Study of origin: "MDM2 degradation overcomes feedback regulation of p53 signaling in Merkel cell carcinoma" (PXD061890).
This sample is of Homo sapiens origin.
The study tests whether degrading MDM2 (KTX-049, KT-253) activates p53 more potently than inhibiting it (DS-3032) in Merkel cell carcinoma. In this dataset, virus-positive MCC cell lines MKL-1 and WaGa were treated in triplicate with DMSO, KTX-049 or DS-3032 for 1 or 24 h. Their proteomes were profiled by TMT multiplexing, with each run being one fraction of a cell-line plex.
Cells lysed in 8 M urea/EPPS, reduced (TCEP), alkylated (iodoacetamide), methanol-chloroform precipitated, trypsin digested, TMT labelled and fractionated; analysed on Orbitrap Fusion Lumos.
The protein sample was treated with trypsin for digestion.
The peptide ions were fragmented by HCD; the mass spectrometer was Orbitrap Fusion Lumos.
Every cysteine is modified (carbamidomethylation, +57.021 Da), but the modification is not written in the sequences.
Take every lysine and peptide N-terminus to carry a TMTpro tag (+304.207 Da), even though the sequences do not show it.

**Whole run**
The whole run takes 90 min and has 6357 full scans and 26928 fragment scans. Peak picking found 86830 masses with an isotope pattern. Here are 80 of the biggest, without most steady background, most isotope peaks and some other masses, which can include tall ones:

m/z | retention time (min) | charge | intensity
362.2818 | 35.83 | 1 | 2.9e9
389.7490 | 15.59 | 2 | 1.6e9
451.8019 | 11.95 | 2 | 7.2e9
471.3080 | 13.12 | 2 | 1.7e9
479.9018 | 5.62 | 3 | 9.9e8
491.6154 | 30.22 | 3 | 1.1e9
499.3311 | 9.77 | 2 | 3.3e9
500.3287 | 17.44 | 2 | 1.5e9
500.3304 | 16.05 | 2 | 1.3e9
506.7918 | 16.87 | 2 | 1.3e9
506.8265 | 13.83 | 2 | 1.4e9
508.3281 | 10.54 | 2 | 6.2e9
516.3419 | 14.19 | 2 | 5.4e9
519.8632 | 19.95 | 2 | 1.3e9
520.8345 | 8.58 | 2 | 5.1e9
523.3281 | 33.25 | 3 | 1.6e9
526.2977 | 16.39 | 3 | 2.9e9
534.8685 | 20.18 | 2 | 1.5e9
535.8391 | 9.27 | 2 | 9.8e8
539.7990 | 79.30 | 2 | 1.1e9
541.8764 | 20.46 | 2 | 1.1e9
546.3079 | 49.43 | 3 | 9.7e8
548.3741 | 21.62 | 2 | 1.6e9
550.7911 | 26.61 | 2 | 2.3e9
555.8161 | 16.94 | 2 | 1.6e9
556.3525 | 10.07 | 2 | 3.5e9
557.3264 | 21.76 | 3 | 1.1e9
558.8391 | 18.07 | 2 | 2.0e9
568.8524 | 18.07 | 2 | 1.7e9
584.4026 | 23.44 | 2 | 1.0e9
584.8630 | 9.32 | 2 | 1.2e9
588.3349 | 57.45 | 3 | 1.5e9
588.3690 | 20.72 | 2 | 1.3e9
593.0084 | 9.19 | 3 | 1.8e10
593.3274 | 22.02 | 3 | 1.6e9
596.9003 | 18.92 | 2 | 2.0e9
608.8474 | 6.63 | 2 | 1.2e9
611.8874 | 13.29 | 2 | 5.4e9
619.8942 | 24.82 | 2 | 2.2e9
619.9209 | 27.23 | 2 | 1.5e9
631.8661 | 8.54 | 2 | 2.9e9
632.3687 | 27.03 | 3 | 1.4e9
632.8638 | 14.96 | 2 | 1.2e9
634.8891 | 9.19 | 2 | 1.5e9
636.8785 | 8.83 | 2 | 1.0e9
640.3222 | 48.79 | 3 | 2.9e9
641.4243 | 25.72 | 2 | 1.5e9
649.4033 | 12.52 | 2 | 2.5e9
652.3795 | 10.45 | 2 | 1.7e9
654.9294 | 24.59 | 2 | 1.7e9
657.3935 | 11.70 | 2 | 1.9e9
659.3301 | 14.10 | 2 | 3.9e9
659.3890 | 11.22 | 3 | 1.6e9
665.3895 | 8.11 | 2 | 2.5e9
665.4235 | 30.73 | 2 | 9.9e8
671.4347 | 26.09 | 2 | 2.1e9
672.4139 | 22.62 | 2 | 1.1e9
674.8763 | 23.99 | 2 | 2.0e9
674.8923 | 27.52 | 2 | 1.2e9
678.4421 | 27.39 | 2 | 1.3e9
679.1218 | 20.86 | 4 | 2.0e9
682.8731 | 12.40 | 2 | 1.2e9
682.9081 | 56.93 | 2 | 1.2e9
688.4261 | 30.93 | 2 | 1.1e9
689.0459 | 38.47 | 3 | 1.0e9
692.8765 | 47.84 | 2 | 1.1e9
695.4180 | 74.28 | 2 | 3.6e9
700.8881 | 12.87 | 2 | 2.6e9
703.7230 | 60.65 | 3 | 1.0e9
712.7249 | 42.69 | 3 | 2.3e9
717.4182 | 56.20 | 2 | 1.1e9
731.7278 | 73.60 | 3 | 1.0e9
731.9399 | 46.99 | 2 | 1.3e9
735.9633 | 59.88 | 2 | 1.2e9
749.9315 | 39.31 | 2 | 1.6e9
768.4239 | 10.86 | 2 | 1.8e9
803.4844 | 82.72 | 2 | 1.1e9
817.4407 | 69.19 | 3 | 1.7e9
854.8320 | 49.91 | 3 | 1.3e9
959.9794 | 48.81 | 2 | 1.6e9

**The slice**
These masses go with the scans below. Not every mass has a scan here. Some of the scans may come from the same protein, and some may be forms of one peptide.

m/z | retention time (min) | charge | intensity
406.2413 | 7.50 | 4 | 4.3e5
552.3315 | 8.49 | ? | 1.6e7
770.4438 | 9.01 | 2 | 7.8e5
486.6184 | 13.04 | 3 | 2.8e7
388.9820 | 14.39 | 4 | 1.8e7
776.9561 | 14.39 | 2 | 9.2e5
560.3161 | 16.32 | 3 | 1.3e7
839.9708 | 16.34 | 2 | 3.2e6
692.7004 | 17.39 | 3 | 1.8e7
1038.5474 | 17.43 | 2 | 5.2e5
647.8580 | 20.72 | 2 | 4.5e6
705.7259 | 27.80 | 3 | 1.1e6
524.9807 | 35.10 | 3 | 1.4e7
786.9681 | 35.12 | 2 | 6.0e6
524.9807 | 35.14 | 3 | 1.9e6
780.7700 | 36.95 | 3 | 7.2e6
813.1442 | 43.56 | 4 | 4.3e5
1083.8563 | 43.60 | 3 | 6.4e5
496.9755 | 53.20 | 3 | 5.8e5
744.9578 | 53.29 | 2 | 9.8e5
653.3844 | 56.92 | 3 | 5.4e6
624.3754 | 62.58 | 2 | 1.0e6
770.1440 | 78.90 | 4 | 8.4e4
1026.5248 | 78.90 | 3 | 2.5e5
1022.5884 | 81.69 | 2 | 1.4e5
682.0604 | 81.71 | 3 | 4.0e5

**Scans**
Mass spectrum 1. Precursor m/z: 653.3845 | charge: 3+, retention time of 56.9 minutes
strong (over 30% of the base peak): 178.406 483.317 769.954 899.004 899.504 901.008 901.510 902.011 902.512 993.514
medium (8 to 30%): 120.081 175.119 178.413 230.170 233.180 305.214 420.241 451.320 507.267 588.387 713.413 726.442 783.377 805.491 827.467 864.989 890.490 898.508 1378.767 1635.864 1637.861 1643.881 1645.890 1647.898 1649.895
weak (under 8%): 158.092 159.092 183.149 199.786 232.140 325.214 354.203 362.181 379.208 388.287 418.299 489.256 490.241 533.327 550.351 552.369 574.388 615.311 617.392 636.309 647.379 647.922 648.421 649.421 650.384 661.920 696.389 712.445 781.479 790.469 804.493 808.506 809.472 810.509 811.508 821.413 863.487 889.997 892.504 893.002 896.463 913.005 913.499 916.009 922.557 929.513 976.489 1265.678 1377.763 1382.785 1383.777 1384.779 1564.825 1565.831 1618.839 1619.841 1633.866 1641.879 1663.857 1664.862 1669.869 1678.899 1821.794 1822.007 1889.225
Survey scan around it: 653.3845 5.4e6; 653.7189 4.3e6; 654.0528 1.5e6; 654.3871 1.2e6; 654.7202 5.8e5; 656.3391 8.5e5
Matches:
1. DLKPIFEQFGR (probable, 85%)
2. DLKPLFEQFGR (unlikely, 10%)
Mass alone cannot separate the I and L versions.
Source protein: CUGBP Elav-like family member 3 (CELF3, Q5SZQ8) (or a close relative)
Explained peaks, assuming the first: imm(F) = 120.081 | y1-NH3 = 158.092 | y1 = 175.119 | y2 = 232.140 | whole tag = 305.214 | y3-NH3 = 362.181 | y3 = 379.208 | b1 = 420.241 | b3²⁺ = 483.317 | y4-H2O = 489.256 | y4-NH3 = 490.241 | y4 = 507.267 | b2 = 533.327 | b5²⁺ = 588.387 | internal PIFEQ = 615.311 | y5 = 636.309 | p-H2O³⁺ = 647.379 | b6²⁺ = 661.920 | y9²⁺ = 713.413 | b7²⁺ = 726.442 | y10²⁺ = 769.954 | y6 = 783.377 | b8²⁺ = 790.469 | y7 = 896.463 | y8-NH3 = 976.489 | y8 = 993.514

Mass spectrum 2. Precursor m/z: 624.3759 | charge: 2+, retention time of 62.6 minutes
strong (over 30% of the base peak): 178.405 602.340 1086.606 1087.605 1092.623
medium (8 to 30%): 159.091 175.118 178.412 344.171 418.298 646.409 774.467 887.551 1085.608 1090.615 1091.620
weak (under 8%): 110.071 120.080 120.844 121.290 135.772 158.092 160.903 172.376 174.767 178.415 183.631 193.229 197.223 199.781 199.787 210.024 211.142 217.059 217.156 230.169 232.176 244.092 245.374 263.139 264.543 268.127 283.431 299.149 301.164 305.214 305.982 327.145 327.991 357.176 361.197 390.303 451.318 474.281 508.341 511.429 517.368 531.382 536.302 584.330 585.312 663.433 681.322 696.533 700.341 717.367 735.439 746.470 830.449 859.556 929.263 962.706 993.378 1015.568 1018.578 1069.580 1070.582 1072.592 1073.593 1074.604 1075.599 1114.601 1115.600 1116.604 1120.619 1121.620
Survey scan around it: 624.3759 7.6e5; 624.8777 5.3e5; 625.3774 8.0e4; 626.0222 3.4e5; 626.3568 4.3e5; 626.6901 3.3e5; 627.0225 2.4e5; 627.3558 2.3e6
Matches:
1. LLDQIWR (confident, 99%)
Source protein: Cleavage and polyadenylation specificity factor subunit 2 (CPSF2, Q9P2I0)
Explained peaks: y1-NH3 = 158.092 | imm(W) = 159.091 | y1 = 175.118 | whole tag = 305.214 | y2-NH3 = 344.171 | internal LDQ = 357.176 | y2 = 361.197 | a1 = 390.303 | b1 = 418.298 | y3 = 474.281 | b2 = 531.382 | y4-H2O = 584.330 | y4-NH3 = 585.312 | y4 = 602.340 | b3 = 646.409 | y5-NH3 = 700.341 | y5 = 717.367 | a4 = 746.470 | b4 = 774.467 | y6 = 830.449 | a5 = 859.556 | b5 = 887.551

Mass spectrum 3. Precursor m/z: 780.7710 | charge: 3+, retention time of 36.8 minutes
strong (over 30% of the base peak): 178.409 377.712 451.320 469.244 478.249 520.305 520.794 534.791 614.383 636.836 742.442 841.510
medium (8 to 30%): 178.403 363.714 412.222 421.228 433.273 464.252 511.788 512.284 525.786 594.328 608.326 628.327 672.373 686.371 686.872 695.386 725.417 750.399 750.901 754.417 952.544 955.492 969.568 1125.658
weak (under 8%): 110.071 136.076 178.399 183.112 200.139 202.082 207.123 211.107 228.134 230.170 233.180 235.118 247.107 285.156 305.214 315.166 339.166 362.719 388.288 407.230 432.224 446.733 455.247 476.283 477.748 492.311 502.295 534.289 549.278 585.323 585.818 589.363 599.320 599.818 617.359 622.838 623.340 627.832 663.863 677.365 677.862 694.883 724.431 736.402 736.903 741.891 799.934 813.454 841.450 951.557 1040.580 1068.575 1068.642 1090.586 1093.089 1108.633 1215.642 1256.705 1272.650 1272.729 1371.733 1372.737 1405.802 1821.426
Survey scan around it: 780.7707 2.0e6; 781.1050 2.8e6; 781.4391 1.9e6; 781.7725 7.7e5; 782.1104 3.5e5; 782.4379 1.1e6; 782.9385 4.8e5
Matches:
1. QSPHSNLFGVQVQYK (confident, 99%)
Source protein: Origin recognition complex subunit 4 (ORC4, O43929)
Explained peaks: imm(H) = 110.071 | imm(Y) = 136.076 | internal NL-CO = 200.139 | internal SN = 202.082 | internal PH-CO = 207.123 | internal NL = 228.134 | internal PH = 235.118 | internal GVQ = 285.156 | whole tag = 305.214 | internal SNL = 315.166 | b4²⁺ = 377.712 | b5-H2O²⁺ = 412.222 | b5²⁺ = 421.228 | internal NLFG = 432.224 | b1 = 433.273 | y1 = 451.320 | b6-H2O²⁺ = 469.244 | b6²⁺ = 478.249 | a2 = 492.311 | b2-H2O = 502.295 | b2 = 520.305 | b7-H2O²⁺ = 525.786 | b7²⁺ = 534.791 | internal PHSNL = 549.278 | a3 = 589.363 | b8-H2O²⁺ = 599.320 | b8-NH3²⁺ = 599.818 | b8²⁺ = 608.326 | y2 = 614.383 | b3 = 617.359 | b9-H2O²⁺ = 627.832 | b9-NH3²⁺ = 628.327 | b9²⁺ = 636.836 | b10-H2O²⁺ = 677.365 | b10-NH3²⁺ = 677.862 | b10²⁺ = 686.371 | b10²⁺ iso1 = 686.872 | y3-H2O = 724.431 | y3-NH3 = 725.417 | b4-H2O = 736.402 | b11-NH3²⁺ = 741.891 | y3 = 742.442 | b11²⁺ = 750.399 | b11²⁺ iso1 = 750.901 | b4 = 754.417 | b12²⁺ = 799.934 | a5 = 813.454 | b5 = 841.450 | y4 = 841.510 | y5-NH3 = 952.544 | b6 = 955.492 | y5 = 969.568 | a7 = 1040.580 | b7 = 1068.575 | y6 = 1068.642 | y7-NH3 = 1108.633 | y7 = 1125.658 | b8 = 1215.642 | y8 = 1272.729 | b10 = 1371.733 | b10 iso1 = 1372.737

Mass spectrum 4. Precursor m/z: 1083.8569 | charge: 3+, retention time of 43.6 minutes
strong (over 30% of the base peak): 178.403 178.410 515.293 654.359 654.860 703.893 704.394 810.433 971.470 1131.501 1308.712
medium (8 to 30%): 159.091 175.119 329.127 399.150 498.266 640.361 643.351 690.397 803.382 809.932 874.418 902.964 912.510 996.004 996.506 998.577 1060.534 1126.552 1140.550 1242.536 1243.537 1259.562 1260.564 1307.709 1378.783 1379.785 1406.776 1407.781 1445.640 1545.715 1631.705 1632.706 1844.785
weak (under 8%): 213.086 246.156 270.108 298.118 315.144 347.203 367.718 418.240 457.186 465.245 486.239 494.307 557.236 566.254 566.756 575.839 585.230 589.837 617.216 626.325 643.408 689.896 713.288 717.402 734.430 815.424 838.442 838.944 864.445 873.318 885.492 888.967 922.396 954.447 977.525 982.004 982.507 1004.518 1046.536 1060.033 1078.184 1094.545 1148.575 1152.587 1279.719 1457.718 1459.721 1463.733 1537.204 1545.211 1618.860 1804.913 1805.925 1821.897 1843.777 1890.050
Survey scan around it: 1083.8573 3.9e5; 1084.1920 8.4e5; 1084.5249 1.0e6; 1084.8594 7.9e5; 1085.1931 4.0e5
Matches:
1. CLRPALYEVPDGEWQCPACQPATAR (confident, 99%)
Source protein: Tyrosine-protein kinase BAZ1B (BAZ1B, Q9UIG0)
Explained peaks: imm(W) = 159.091 | y1 = 175.119 | internal PD = 213.086 | y2 = 246.156 | internal PDG = 270.108 | internal WQ = 315.144 | internal CPA = 329.127 | y3 = 347.203 | b3²⁺ = 367.718 | internal PDGE = 399.150 | y4 = 418.240 | internal QCPA = 457.186 | b1 = 465.245 | y9²⁺ = 486.239 | y5-NH3 = 498.266 | y5 = 515.293 | y10²⁺ = 566.254 | y10²⁺ iso1 = 566.756 | internal PDGEW = 585.230 | b7²⁺ = 589.837 | y6-NH3 = 626.325 | y6 = 643.351 | b8²⁺ = 654.359 | b8²⁺ iso1 = 654.860 | b9²⁺ = 703.893 | b9²⁺ iso1 = 704.394 | internal PDGEWQ = 713.288 | b3-NH3 = 717.402 | b3 = 734.430 | y7 = 803.382 | b11²⁺ = 809.932 | b11²⁺ iso1 = 810.433 | b12²⁺ = 838.442 | b12²⁺ iso1 = 838.944 | y8 = 874.418 | b5-NH3 = 885.492 | b13²⁺ = 902.964 | y16²⁺ = 922.396 | y9-NH3 = 954.447 | y9 = 971.470 | b14²⁺ = 996.004 | b14²⁺ iso1 = 996.506 | b6-NH3 = 998.577 | b15²⁺ = 1060.033 | p-NH3³⁺ = 1078.184 | y10 = 1131.501 | y11-NH3 = 1242.536 | y11-NH3 iso1 = 1243.537 | y11 = 1259.562 | y11 iso1 = 1260.564 | a8 = 1279.719 | b8 = 1307.709 | b8 iso1 = 1308.712 | a9 = 1378.783 | a9 iso1 = 1379.785 | b9 = 1406.776 | b9 iso1 = 1407.781 | y12 = 1445.640 | b11 = 1618.860 | y14 = 1631.705 | y14 iso1 = 1632.706 | b13 = 1804.913 | b13 iso1 = 1805.925 | y16 = 1843.777

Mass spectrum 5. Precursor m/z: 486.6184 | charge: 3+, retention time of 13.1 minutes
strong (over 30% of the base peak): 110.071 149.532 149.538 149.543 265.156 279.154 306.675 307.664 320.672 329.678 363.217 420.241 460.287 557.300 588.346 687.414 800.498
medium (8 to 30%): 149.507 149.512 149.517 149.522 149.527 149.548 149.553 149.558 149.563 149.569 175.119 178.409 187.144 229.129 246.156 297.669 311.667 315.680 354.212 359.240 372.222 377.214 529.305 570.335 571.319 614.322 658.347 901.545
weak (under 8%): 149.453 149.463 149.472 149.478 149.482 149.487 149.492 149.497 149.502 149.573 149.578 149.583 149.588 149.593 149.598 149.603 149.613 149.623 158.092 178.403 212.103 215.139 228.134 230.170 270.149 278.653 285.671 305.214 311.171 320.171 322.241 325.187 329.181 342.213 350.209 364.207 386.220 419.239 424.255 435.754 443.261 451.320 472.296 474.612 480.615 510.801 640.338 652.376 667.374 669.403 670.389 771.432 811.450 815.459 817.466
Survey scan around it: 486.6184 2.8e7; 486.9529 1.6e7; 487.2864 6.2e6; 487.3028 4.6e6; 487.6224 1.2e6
Matches:
1. DHTLVQTIAR (confident, 99%)
Source protein: Ribosomal RNA processing protein 1 homolog B (RRP1B, Q14684)
Explained peaks: imm(H) = 110.071 | y1-NH3 = 158.092 | y1 = 175.119 | internal TL-CO = 187.144 | internal TL = 215.139 | internal VQ = 228.134 | y2-NH3 = 229.129 | y2 = 246.156 | b2-H2O²⁺ = 270.149 | b2²⁺ = 279.154 | y5-H2O²⁺ = 285.671 | whole tag = 305.214 | internal VQT-H2O = 311.171 | b3-H2O²⁺ = 320.672 | internal VQT = 329.181 | b3²⁺ = 329.678 | y3-NH3 = 342.213 | y3 = 359.240 | b4-H2O²⁺ = 377.214 | b4²⁺ = 386.220 | b1 = 420.241 | b5²⁺ = 435.754 | y4-NH3 = 443.261 | y4 = 460.287 | p-H2O³⁺ = 480.615 | y9-H2O²⁺ = 510.801 | a2 = 529.305 | b2 = 557.300 | y5-H2O = 570.335 | y5-NH3 = 571.319 | y5 = 588.346 | b3-H2O = 640.338 | b3 = 658.347 | y6-H2O = 669.403 | y6-NH3 = 670.389 | y6 = 687.414 | b4 = 771.432 | y7 = 800.498 | y8 = 901.545

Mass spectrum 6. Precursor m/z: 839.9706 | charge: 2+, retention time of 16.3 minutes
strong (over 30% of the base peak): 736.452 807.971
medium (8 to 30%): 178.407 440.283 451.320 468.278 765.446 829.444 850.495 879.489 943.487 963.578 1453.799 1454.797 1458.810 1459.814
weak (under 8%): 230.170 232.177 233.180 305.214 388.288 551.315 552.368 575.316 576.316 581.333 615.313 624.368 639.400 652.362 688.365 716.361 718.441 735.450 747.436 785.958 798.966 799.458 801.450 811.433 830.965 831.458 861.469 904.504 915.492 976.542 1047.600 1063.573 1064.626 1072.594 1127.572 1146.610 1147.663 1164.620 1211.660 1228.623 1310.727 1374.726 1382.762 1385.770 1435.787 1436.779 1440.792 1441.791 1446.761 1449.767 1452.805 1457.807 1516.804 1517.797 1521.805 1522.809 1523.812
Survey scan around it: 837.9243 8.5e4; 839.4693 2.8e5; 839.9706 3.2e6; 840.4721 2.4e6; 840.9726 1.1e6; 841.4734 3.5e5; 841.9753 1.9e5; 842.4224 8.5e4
Matches:
1. YM(ox)TLNPSTK (confident, 99%)
Source protein: Tyrosine-protein kinase BAZ1B (BAZ1B, Q9UIG0)
Explained peaks: whole tag = 305.214 | a1 = 440.283 | y1 = 451.320 | b1 = 468.278 | b2-CH4SO = 551.315 | y2 = 552.368 | b2 = 615.313 | y3 = 639.400 | b3-CH4SO = 652.362 | a3 = 688.365 | b3 = 716.361 | y4-H2O = 718.441 | y4 = 736.452 | b4-CH4SO = 765.446 | a4 = 801.450 | p-CH4SO²⁺ = 807.971 | b4-H2O = 811.433 | b4 = 829.444 | p-H2O²⁺ = 830.965 | p-NH3²⁺ = 831.458 | y5 = 850.495 | b5-CH4SO = 879.489 | a5 = 915.492 | b5 = 943.487 | y6 = 963.578 | b6-CH4SO = 976.542 | y7-NH3 = 1047.600 | b7-CH4SO = 1063.573 | y7 = 1064.626 | b7 = 1127.572 | y8-CH4SO = 1147.663 | b8-CH4SO = 1164.620 | y8 = 1211.660 | b8 = 1228.623

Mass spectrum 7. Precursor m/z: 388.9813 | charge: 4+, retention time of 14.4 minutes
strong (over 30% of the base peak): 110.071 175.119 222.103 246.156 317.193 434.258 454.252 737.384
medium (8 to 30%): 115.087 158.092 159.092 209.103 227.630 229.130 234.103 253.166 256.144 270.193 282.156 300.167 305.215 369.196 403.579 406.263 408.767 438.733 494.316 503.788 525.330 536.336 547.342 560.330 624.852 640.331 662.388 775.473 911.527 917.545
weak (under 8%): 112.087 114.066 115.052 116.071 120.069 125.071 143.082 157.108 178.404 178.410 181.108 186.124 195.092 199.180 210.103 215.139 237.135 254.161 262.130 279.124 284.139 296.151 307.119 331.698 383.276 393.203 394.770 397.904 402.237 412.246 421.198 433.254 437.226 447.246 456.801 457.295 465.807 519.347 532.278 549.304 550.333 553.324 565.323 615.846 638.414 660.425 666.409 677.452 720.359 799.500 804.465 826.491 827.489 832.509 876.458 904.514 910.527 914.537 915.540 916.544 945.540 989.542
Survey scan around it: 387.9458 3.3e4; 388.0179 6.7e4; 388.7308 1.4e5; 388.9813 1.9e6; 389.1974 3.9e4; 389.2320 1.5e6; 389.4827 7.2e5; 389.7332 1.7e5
Matches:
1. EILRPWHAAR (confident, 99%)
Source protein: Metastasis-associated protein MTA1 (MTA1, Q13330)
Explained peaks: imm(H) = 110.071 | imm(R-NH3) = 112.087 | internal AA-CO = 115.087 | internal AA = 143.082 | y1-H2O = 157.108 | y1-NH3 = 158.092 | imm(W) = 159.092 | y1 = 175.119 | internal HA-CO = 181.108 | internal HA = 209.103 | y4²⁺ = 227.630 | y2-NH3 = 229.130 | y2 = 246.156 | internal RP = 254.161 | internal PW-CO = 256.144 | internal LR = 270.193 | internal PW = 284.139 | y3-NH3 = 300.167 | whole tag = 305.215 | y3 = 317.193 | y6²⁺ = 369.196 | internal ILR = 383.276 | a1 = 406.263 | b4²⁺ = 408.767 | internal PWH = 421.198 | b1 = 434.258 | y4-NH3 = 437.226 | y7-NH3²⁺ = 438.733 | y7²⁺ = 447.246 | y4 = 454.252 | b5²⁺ = 457.295 | y8²⁺ = 503.788 | a2 = 519.347 | b2 = 547.342 | b6²⁺ = 550.333 | internal LRPW = 553.324 | y9²⁺ = 560.330 | y5 = 640.331 | b3 = 660.425 | y6-NH3 = 720.359 | y6 = 737.384 | b4-NH3 = 799.500 | y7-NH3 = 876.458 | y8-NH3 = 989.542

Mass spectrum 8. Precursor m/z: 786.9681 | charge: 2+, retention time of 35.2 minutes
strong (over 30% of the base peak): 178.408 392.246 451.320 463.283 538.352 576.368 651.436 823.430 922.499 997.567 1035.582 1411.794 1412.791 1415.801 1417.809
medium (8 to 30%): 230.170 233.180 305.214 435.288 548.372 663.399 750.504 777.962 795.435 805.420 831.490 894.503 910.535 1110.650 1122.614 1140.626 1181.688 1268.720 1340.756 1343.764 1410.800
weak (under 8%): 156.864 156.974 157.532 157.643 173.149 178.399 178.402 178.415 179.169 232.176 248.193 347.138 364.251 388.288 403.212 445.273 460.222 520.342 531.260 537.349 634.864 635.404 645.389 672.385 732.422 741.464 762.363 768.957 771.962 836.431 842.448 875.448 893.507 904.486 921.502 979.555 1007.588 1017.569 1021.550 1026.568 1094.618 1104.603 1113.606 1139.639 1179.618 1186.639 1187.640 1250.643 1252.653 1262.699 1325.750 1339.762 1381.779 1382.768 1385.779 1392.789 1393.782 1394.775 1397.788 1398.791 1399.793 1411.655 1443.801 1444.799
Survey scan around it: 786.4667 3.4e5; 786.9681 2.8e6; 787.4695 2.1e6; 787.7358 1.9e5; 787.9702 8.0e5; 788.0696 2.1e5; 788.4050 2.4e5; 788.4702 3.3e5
Matches:
1. SALSCVISK (confident, 99%)
Source protein: Tyrosine-protein kinase BAZ1B (BAZ1B, Q9UIG0)
Explained peaks: whole tag = 305.214 | internal SCV = 347.138 | a1 = 364.251 | b1 = 392.246 | a2 = 435.288 | b2-H2O = 445.273 | y1 = 451.320 | internal LSCV = 460.222 | b2 = 463.283 | y2-H2O = 520.342 | y2 = 538.352 | a3 = 548.372 | b3 = 576.368 | a4 = 635.404 | b4-H2O = 645.389 | y3 = 651.436 | b4 = 663.399 | y4 = 750.504 | p-H2O²⁺ = 777.962 | a5 = 795.435 | b5-H2O = 805.420 | b5 = 823.430 | y5-NH3 = 893.507 | a6 = 894.503 | b6-H2O = 904.486 | y5 = 910.535 | b6 = 922.499 | y6-H2O = 979.555 | y6 = 997.567 | a7 = 1007.588 | b7-H2O = 1017.569 | b7 = 1035.582 | a8 = 1094.618 | b8-H2O = 1104.603 | y7 = 1110.650 | b8 = 1122.614 | y8 = 1181.688

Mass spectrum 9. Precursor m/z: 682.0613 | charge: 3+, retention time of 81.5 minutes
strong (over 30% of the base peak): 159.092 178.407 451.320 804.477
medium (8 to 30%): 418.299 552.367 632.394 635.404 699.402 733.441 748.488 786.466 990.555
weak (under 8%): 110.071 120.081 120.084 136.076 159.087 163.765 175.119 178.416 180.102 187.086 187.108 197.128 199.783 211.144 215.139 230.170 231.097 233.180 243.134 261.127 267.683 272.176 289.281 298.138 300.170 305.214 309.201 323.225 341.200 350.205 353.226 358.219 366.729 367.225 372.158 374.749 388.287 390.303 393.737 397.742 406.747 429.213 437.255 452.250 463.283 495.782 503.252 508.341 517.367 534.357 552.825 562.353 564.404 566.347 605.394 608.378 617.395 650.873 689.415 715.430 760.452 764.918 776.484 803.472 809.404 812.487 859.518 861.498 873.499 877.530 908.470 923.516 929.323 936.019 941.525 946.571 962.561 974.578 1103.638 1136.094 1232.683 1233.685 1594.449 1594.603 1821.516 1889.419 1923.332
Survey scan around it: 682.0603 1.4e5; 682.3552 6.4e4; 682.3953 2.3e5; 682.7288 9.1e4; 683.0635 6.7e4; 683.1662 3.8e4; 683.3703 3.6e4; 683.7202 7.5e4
Matches:
1. LVDTAWLEIM(ox)TK (confident, 99%)
Source protein: Tyrosine-protein kinase BAZ1B (BAZ1B, Q9UIG0)
Explained peaks: imm(W) = 159.092 | internal LE-CO = 215.139 | internal LE = 243.134 | internal IM(ox) = 261.127 | y2-H2O²⁺ = 267.683 | internal WL-CO = 272.176 | internal WL = 300.170 | whole tag = 305.214 | y3-H2O²⁺ = 341.200 | y3²⁺ = 350.205 | y4-CH4SO²⁺ = 374.749 | a1 = 390.303 | y4-H2O²⁺ = 397.742 | y4²⁺ = 406.747 | b1 = 418.299 | internal WLE = 429.213 | y1 = 451.320 | internal LEIM(ox) = 503.252 | b2 = 517.367 | y2-H2O = 534.357 | y2 = 552.367 | b3 = 632.394 | y3-CH4SO = 635.404 | y3 = 699.402 | b4-H2O = 715.430 | b4 = 733.441 | y4-CH4SO = 748.488 | a5 = 776.484 | b5-H2O = 786.466 | b5 = 804.477 | y4 = 812.487 | y5-CH4SO = 877.530 | y5-H2O = 923.516 | y5 = 941.525 | a6 = 962.561 | b6 = 990.555 | b7 = 1103.638 | b8 = 1232.683 | b8 iso1 = 1233.685

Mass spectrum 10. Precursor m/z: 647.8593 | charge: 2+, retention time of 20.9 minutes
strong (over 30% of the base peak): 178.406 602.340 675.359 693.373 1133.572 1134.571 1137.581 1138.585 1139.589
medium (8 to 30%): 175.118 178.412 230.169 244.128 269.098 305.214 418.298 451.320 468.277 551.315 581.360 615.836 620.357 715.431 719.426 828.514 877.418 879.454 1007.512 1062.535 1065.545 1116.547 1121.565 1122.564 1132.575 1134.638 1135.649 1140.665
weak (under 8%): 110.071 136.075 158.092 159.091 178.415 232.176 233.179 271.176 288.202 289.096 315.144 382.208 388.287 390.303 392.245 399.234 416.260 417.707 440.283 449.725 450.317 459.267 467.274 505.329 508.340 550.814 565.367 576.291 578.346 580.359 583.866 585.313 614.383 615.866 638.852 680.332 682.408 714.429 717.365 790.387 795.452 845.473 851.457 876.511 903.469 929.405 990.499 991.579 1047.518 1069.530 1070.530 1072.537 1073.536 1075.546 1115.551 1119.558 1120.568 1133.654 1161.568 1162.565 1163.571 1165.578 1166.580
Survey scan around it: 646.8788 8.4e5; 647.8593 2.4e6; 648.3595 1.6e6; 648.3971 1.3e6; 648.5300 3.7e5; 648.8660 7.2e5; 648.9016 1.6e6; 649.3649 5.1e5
Matches:
1. LSDVCQLR (confident, 99%)
Source protein: Centrosomal protein of 85 kDa-like (CEP85L, Q5SZL2)
Explained peaks: y1-NH3 = 158.092 | y1 = 175.118 | y2-NH3 = 271.176 | y2 = 288.202 | whole tag = 305.214 | a1 = 390.303 | y3-NH3 = 399.234 | y3 = 416.260 | b1 = 418.298 | b2 = 505.329 | y4 = 576.291 | b3-H2O = 602.340 | b3 = 620.357 | p-H2O²⁺ = 638.852 | y5 = 675.359 | b4 = 719.426 | y6 = 790.387 | a5 = 851.457 | y7 = 877.418 | b5 = 879.454 | b6 = 1007.512

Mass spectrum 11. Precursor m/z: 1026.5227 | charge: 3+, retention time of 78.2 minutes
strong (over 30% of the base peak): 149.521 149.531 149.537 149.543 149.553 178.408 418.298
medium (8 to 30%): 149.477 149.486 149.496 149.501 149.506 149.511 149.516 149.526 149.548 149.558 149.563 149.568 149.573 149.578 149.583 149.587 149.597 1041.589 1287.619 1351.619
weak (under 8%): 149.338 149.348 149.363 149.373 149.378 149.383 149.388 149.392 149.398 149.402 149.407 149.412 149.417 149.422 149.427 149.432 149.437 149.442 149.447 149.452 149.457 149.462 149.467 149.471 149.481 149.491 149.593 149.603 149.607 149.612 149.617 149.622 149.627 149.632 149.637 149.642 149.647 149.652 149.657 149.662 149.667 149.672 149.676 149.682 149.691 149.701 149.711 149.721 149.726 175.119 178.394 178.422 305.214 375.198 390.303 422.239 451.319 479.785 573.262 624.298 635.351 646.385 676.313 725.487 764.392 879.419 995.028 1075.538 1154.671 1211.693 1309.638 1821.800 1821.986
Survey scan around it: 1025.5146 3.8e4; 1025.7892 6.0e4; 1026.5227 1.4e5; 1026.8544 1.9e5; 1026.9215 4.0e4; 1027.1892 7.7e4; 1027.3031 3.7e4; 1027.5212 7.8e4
Matches:
1. LPPLNSDIGGSSANVPDLM(ox)DEFIAER (probable, 90%)
Source protein: Ral GTPase-activating protein subunit alpha-1 (RALGAPA1, Q6GYQ0)
Explained peaks: y1 = 175.119 | whole tag = 305.214 | y3 = 375.198 | a1 = 390.303 | b1 = 418.298 | y5 = 635.351 | y11²⁺ = 676.313 | b4 = 725.487 | y6 = 764.392 | y7 = 879.419 | b7 = 1041.589 | y9-CH4SO = 1075.538 | b8 = 1154.671 | b9 = 1211.693 | y11-CH4SO = 1287.619 | y11 = 1351.619

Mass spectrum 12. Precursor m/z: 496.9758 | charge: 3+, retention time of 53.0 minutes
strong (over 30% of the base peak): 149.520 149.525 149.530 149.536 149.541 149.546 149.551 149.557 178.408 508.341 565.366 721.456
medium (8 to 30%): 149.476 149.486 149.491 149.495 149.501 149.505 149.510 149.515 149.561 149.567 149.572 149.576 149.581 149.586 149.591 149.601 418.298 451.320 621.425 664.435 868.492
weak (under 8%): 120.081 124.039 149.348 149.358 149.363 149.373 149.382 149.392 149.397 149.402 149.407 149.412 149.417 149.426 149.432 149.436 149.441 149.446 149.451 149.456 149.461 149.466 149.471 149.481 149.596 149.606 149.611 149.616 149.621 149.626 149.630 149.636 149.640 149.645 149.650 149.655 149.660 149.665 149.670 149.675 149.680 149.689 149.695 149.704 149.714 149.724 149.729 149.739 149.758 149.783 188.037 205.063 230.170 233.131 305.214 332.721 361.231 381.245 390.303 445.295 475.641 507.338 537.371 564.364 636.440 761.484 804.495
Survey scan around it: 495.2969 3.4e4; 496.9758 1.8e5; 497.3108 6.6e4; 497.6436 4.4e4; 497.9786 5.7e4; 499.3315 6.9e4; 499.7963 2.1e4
Matches:
1. LFVGM(ox)LGK (confident, 99%)
Source protein: CUGBP Elav-like family member 3 (CELF3, Q5SZQ8) (or a close relative)
Explained peaks: imm(F) = 120.081 | whole tag = 305.214 | a1 = 390.303 | b1 = 418.298 | y1 = 451.320 | p-CH4SO³⁺ = 475.641 | y2 = 508.341 | a2 = 537.371 | b2 = 565.366 | y3 = 621.425 | a3 = 636.440 | b3 = 664.435 | b4 = 721.456 | y5-CH4SO = 761.484 | b5-CH4SO = 804.495 | b5 = 868.492

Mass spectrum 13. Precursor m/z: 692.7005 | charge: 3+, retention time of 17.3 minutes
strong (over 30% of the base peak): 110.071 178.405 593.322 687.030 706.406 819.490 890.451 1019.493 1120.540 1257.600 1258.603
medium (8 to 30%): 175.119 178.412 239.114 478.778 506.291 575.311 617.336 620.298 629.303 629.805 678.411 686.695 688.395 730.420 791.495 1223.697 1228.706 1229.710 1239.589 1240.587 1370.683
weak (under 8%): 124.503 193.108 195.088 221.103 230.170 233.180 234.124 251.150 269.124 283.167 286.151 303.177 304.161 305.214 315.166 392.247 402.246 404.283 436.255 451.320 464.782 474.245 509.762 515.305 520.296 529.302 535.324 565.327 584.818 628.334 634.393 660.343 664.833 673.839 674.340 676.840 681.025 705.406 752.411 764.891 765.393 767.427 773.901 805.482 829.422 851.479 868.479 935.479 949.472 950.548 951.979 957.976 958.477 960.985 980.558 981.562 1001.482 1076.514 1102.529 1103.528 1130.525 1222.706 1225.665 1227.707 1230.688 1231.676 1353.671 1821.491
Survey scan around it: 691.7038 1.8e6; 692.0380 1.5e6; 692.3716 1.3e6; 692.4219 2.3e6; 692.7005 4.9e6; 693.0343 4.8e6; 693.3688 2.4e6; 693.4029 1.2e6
Matches:
1. SNSLIHTECLSQVQR (confident, 99%)
Source protein: Origin recognition complex subunit 4 (ORC4, O43929)
Explained peaks: imm(H) = 110.071 | y1 = 175.119 | internal HT-H2O = 221.103 | internal HT = 239.114 | internal IH = 251.150 | y2-NH3 = 286.151 | y2 = 303.177 | whole tag = 305.214 | internal NSL = 315.166 | b1 = 392.247 | y3 = 402.246 | b6²⁺ = 478.778 | b2 = 506.291 | b7-H2O²⁺ = 520.296 | b7²⁺ = 529.302 | a3 = 565.327 | b3-H2O = 575.311 | b8-H2O²⁺ = 584.818 | b3 = 593.322 | y5 = 617.336 | y10-H2O²⁺ = 620.298 | y10²⁺ = 629.303 | y10²⁺ iso1 = 629.805 | b9-H2O²⁺ = 664.833 | b9²⁺ = 673.839 | b9²⁺ iso1 = 674.340 | y11-H2O²⁺ = 676.840 | a4 = 678.411 | p-H2O³⁺ = 686.695 | p-NH3³⁺ = 687.030 | b4-H2O = 688.395 | b4 = 706.406 | y6 = 730.420 | b11-H2O²⁺ = 764.891 | b11-H2O²⁺ iso1 = 765.393 | b11²⁺ = 773.901 | a5 = 791.495 | b5 = 819.490 | y7 = 890.451 | y8-H2O = 1001.482 | y8 = 1019.493 | y9-H2O = 1102.529 | y9-H2O iso1 = 1103.528 | y9 = 1120.540 | y10-H2O = 1239.589 | y10-H2O iso1 = 1240.587 | y10 = 1257.600 | y10 iso1 = 1258.603 | y11 = 1370.683
Further peaks fit a co-eluting peptide: MVVGEDK (2+), giving y1 = 451.320 | b2 = 535.324 | b3 = 634.393 | y4 = 752.411 | y5 = 851.479 | b6 = 935.479 | y6 = 950.548

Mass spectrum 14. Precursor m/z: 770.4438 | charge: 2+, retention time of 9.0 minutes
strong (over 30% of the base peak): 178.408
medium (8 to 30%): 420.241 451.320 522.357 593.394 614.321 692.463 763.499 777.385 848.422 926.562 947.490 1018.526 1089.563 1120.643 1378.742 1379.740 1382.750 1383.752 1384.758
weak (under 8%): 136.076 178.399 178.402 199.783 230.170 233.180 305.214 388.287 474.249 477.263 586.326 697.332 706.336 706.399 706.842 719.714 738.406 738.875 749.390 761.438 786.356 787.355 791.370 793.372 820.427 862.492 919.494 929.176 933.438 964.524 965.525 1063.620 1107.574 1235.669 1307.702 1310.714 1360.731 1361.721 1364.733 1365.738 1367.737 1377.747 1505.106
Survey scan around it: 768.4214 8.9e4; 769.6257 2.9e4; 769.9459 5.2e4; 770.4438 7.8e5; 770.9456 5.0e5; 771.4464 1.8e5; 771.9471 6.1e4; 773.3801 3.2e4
Matches:
1. DGHYAVAAK (confident, 99%)
Source protein: Gem-associated protein 5 (GEMIN5, Q8TEQ6)
Explained peaks: imm(Y) = 136.076 | whole tag = 305.214 | b1 = 420.241 | y1 = 451.320 | b6²⁺ = 474.249 | b2 = 477.263 | y2 = 522.357 | a3 = 586.326 | y3 = 593.394 | b3 = 614.321 | y4 = 692.463 | a4 = 749.390 | p-H2O²⁺ = 761.438 | y5 = 763.499 | b4 = 777.385 | a5 = 820.427 | b5 = 848.422 | a6 = 919.494 | y6 = 926.562 | b6 = 947.490 | b7 = 1018.526 | y7 = 1063.620 | b8 = 1089.563 | y8 = 1120.643

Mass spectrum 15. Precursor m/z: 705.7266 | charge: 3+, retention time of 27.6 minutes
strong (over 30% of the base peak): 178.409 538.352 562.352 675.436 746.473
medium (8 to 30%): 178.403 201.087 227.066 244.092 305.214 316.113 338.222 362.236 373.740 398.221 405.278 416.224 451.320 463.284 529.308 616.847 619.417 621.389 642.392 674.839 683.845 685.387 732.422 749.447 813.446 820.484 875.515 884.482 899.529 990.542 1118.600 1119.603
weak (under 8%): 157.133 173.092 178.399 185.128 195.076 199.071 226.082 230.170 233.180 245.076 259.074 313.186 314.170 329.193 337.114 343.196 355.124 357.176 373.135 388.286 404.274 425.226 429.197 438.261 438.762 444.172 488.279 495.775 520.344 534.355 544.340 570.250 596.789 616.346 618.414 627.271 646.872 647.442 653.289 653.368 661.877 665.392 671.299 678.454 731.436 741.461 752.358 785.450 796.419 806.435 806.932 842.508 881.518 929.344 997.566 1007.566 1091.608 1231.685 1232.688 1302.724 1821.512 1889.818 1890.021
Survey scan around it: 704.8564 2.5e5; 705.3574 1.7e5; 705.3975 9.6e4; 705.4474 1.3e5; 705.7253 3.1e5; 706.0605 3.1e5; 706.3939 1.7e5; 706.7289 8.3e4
Matches:
1. GTVLAEDQLAQM(ox)SK (confident, 99%)
Source protein: Vacuolar-sorting protein SNF8 (SNF8, Q96H20)
Explained peaks: internal LA-CO = 157.133 | internal AE-CO = 173.092 | internal LA = 185.128 | internal AE = 201.087 | internal ED-H2O = 227.066 | internal DQ = 244.092 | internal ED = 245.076 | whole tag = 305.214 | internal QLA = 313.186 | internal LAE = 314.170 | internal AED = 316.113 | y3²⁺ = 343.196 | internal EDQ-H2O = 355.124 | internal DQL = 357.176 | b1 = 362.236 | internal EDQ = 373.135 | y4-H2O²⁺ = 398.221 | internal LAED = 429.197 | internal AEDQ = 444.172 | y1 = 451.320 | b2 = 463.284 | y2-H2O = 520.344 | a3 = 534.355 | y2 = 538.352 | b3-H2O = 544.340 | b3 = 562.352 | y3-CH4SO = 621.389 | a4 = 647.442 | b4 = 675.436 | y3 = 685.387 | b5 = 746.473 | y4-CH4SO = 749.447 | y4-NH3 = 796.419 | y4 = 813.446 | y5-CH4SO = 820.484 | b6 = 875.515 | y5 = 884.482 | b7 = 990.542 | y6 = 997.566 | b8 = 1118.600 | b8 iso1 = 1119.603 | b9 = 1231.685 | b9 iso1 = 1232.688 | b10 = 1302.724

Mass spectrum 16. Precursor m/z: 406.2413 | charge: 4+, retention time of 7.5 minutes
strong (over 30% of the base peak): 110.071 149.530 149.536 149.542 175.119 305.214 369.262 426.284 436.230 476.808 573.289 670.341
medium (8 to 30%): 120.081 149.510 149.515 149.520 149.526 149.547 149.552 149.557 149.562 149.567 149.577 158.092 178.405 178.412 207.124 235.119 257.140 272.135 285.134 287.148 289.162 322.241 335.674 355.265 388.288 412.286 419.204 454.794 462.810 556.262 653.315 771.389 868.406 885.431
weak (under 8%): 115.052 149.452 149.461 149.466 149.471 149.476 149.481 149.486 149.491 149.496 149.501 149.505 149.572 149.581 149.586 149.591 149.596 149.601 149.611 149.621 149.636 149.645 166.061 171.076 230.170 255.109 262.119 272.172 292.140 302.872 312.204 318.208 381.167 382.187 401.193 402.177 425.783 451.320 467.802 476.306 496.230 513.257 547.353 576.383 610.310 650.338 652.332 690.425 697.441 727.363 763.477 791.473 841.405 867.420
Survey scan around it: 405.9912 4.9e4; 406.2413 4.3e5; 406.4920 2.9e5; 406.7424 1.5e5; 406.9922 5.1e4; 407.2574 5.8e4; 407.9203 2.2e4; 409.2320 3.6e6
Matches:
1. KNTPHFNR (confident, 99%)
Source protein: Ribosomal RNA processing protein 1 homolog B (RRP1B, Q14684)
Explained peaks: imm(H) = 110.071 | imm(F) = 120.081 | y1-NH3 = 158.092 | y1 = 175.119 | internal PH-CO = 207.124 | internal PH = 235.119 | internal HF-CO = 257.140 | internal FN = 262.119 | y2-NH3 = 272.135 | internal HF = 285.134 | y4²⁺ = 287.148 | y2 = 289.162 | whole tag = 305.214 | y5²⁺ = 335.674 | b1²⁺ = 369.262 | internal PHF = 382.187 | y3-NH3 = 419.204 | b2²⁺ = 426.284 | y3 = 436.230 | b3-H2O²⁺ = 467.802 | b3²⁺ = 476.808 | internal PHFN = 496.230 | y4-NH3 = 556.262 | y4 = 573.289 | y5-NH3 = 653.315 | y5 = 670.341 | y6 = 771.389 | y7-H2O = 867.420 | y7-NH3 = 868.406 | y7 = 885.431

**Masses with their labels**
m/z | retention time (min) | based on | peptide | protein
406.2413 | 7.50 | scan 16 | KNTPHFNR | RRP1B
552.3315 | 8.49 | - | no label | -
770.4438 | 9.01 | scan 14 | DGHYAVAAK | GEMIN5
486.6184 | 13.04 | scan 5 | DHTLVQTIAR | RRP1B
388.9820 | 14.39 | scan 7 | EILRPWHAAR | MTA1
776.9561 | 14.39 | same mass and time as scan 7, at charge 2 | EILRPWHAAR | MTA1
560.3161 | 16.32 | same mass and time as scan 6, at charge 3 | YM(ox)TLNPSTK | BAZ1B
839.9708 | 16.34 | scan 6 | YM(ox)TLNPSTK | BAZ1B
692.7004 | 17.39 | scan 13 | SNSLIHTECLSQVQR | ORC4
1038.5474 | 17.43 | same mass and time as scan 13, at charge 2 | SNSLIHTECLSQVQR | ORC4
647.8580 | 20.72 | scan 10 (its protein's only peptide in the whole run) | LSDVCQLR | CEP85L (rests on one peptide)
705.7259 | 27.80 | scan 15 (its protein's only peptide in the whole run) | GTVLAEDQLAQM(ox)SK | SNF8 (rests on one peptide)
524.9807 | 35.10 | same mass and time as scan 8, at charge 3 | SALSCVISK | BAZ1B
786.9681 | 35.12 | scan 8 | SALSCVISK | BAZ1B
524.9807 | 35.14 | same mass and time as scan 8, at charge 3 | SALSCVISK | BAZ1B
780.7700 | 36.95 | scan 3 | QSPHSNLFGVQVQYK | ORC4
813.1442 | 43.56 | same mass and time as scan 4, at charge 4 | CLRPALYEVPDGEWQCPACQPATAR | BAZ1B
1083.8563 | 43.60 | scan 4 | CLRPALYEVPDGEWQCPACQPATAR | BAZ1B
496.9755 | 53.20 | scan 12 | LFVGM(ox)LGK | CELF3 (or a close relative)
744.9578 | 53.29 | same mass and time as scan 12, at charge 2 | LFVGM(ox)LGK | CELF3 (or a close relative)
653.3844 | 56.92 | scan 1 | DLKPIFEQFGR | CELF3 (or a close relative)
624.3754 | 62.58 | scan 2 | LLDQIWR | CPSF2
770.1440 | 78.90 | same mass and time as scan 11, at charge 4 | LPPLNSDIGGSSANVPDLM(ox)DEFIAER | RALGAPA1
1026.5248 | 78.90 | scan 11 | LPPLNSDIGGSSANVPDLM(ox)DEFIAER | RALGAPA1
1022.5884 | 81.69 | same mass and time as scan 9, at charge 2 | LVDTAWLEIM(ox)TK | BAZ1B
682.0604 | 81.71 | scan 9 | LVDTAWLEIM(ox)TK | BAZ1B

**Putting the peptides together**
- Scans 1 and 12: 2 peptides of CUGBP Elav-like family member 3 (CELF3, Q5SZQ8). These scans cover residues 22-32 and 97-104 of its 465 residues. Each could also come from a close relative.
- Scans 3 and 13: 2 peptides of Origin recognition complex subunit 4 (ORC4, O43929). These scans cover residues 8-22 and 31-45 of its 436 residues.
- Scans 4, 6, 8 and 9: 4 peptides of Tyrosine-protein kinase BAZ1B (BAZ1B, Q9UIG0). These scans cover residues 102-113, 298-306, 493-501 and 1213-1237 of its 1483 residues.
- Scans 5 and 16: 2 peptides of Ribosomal RNA processing protein 1 homolog B (RRP1B, Q14684). These scans cover residues 205-214 and 314-321 of its 758 residues.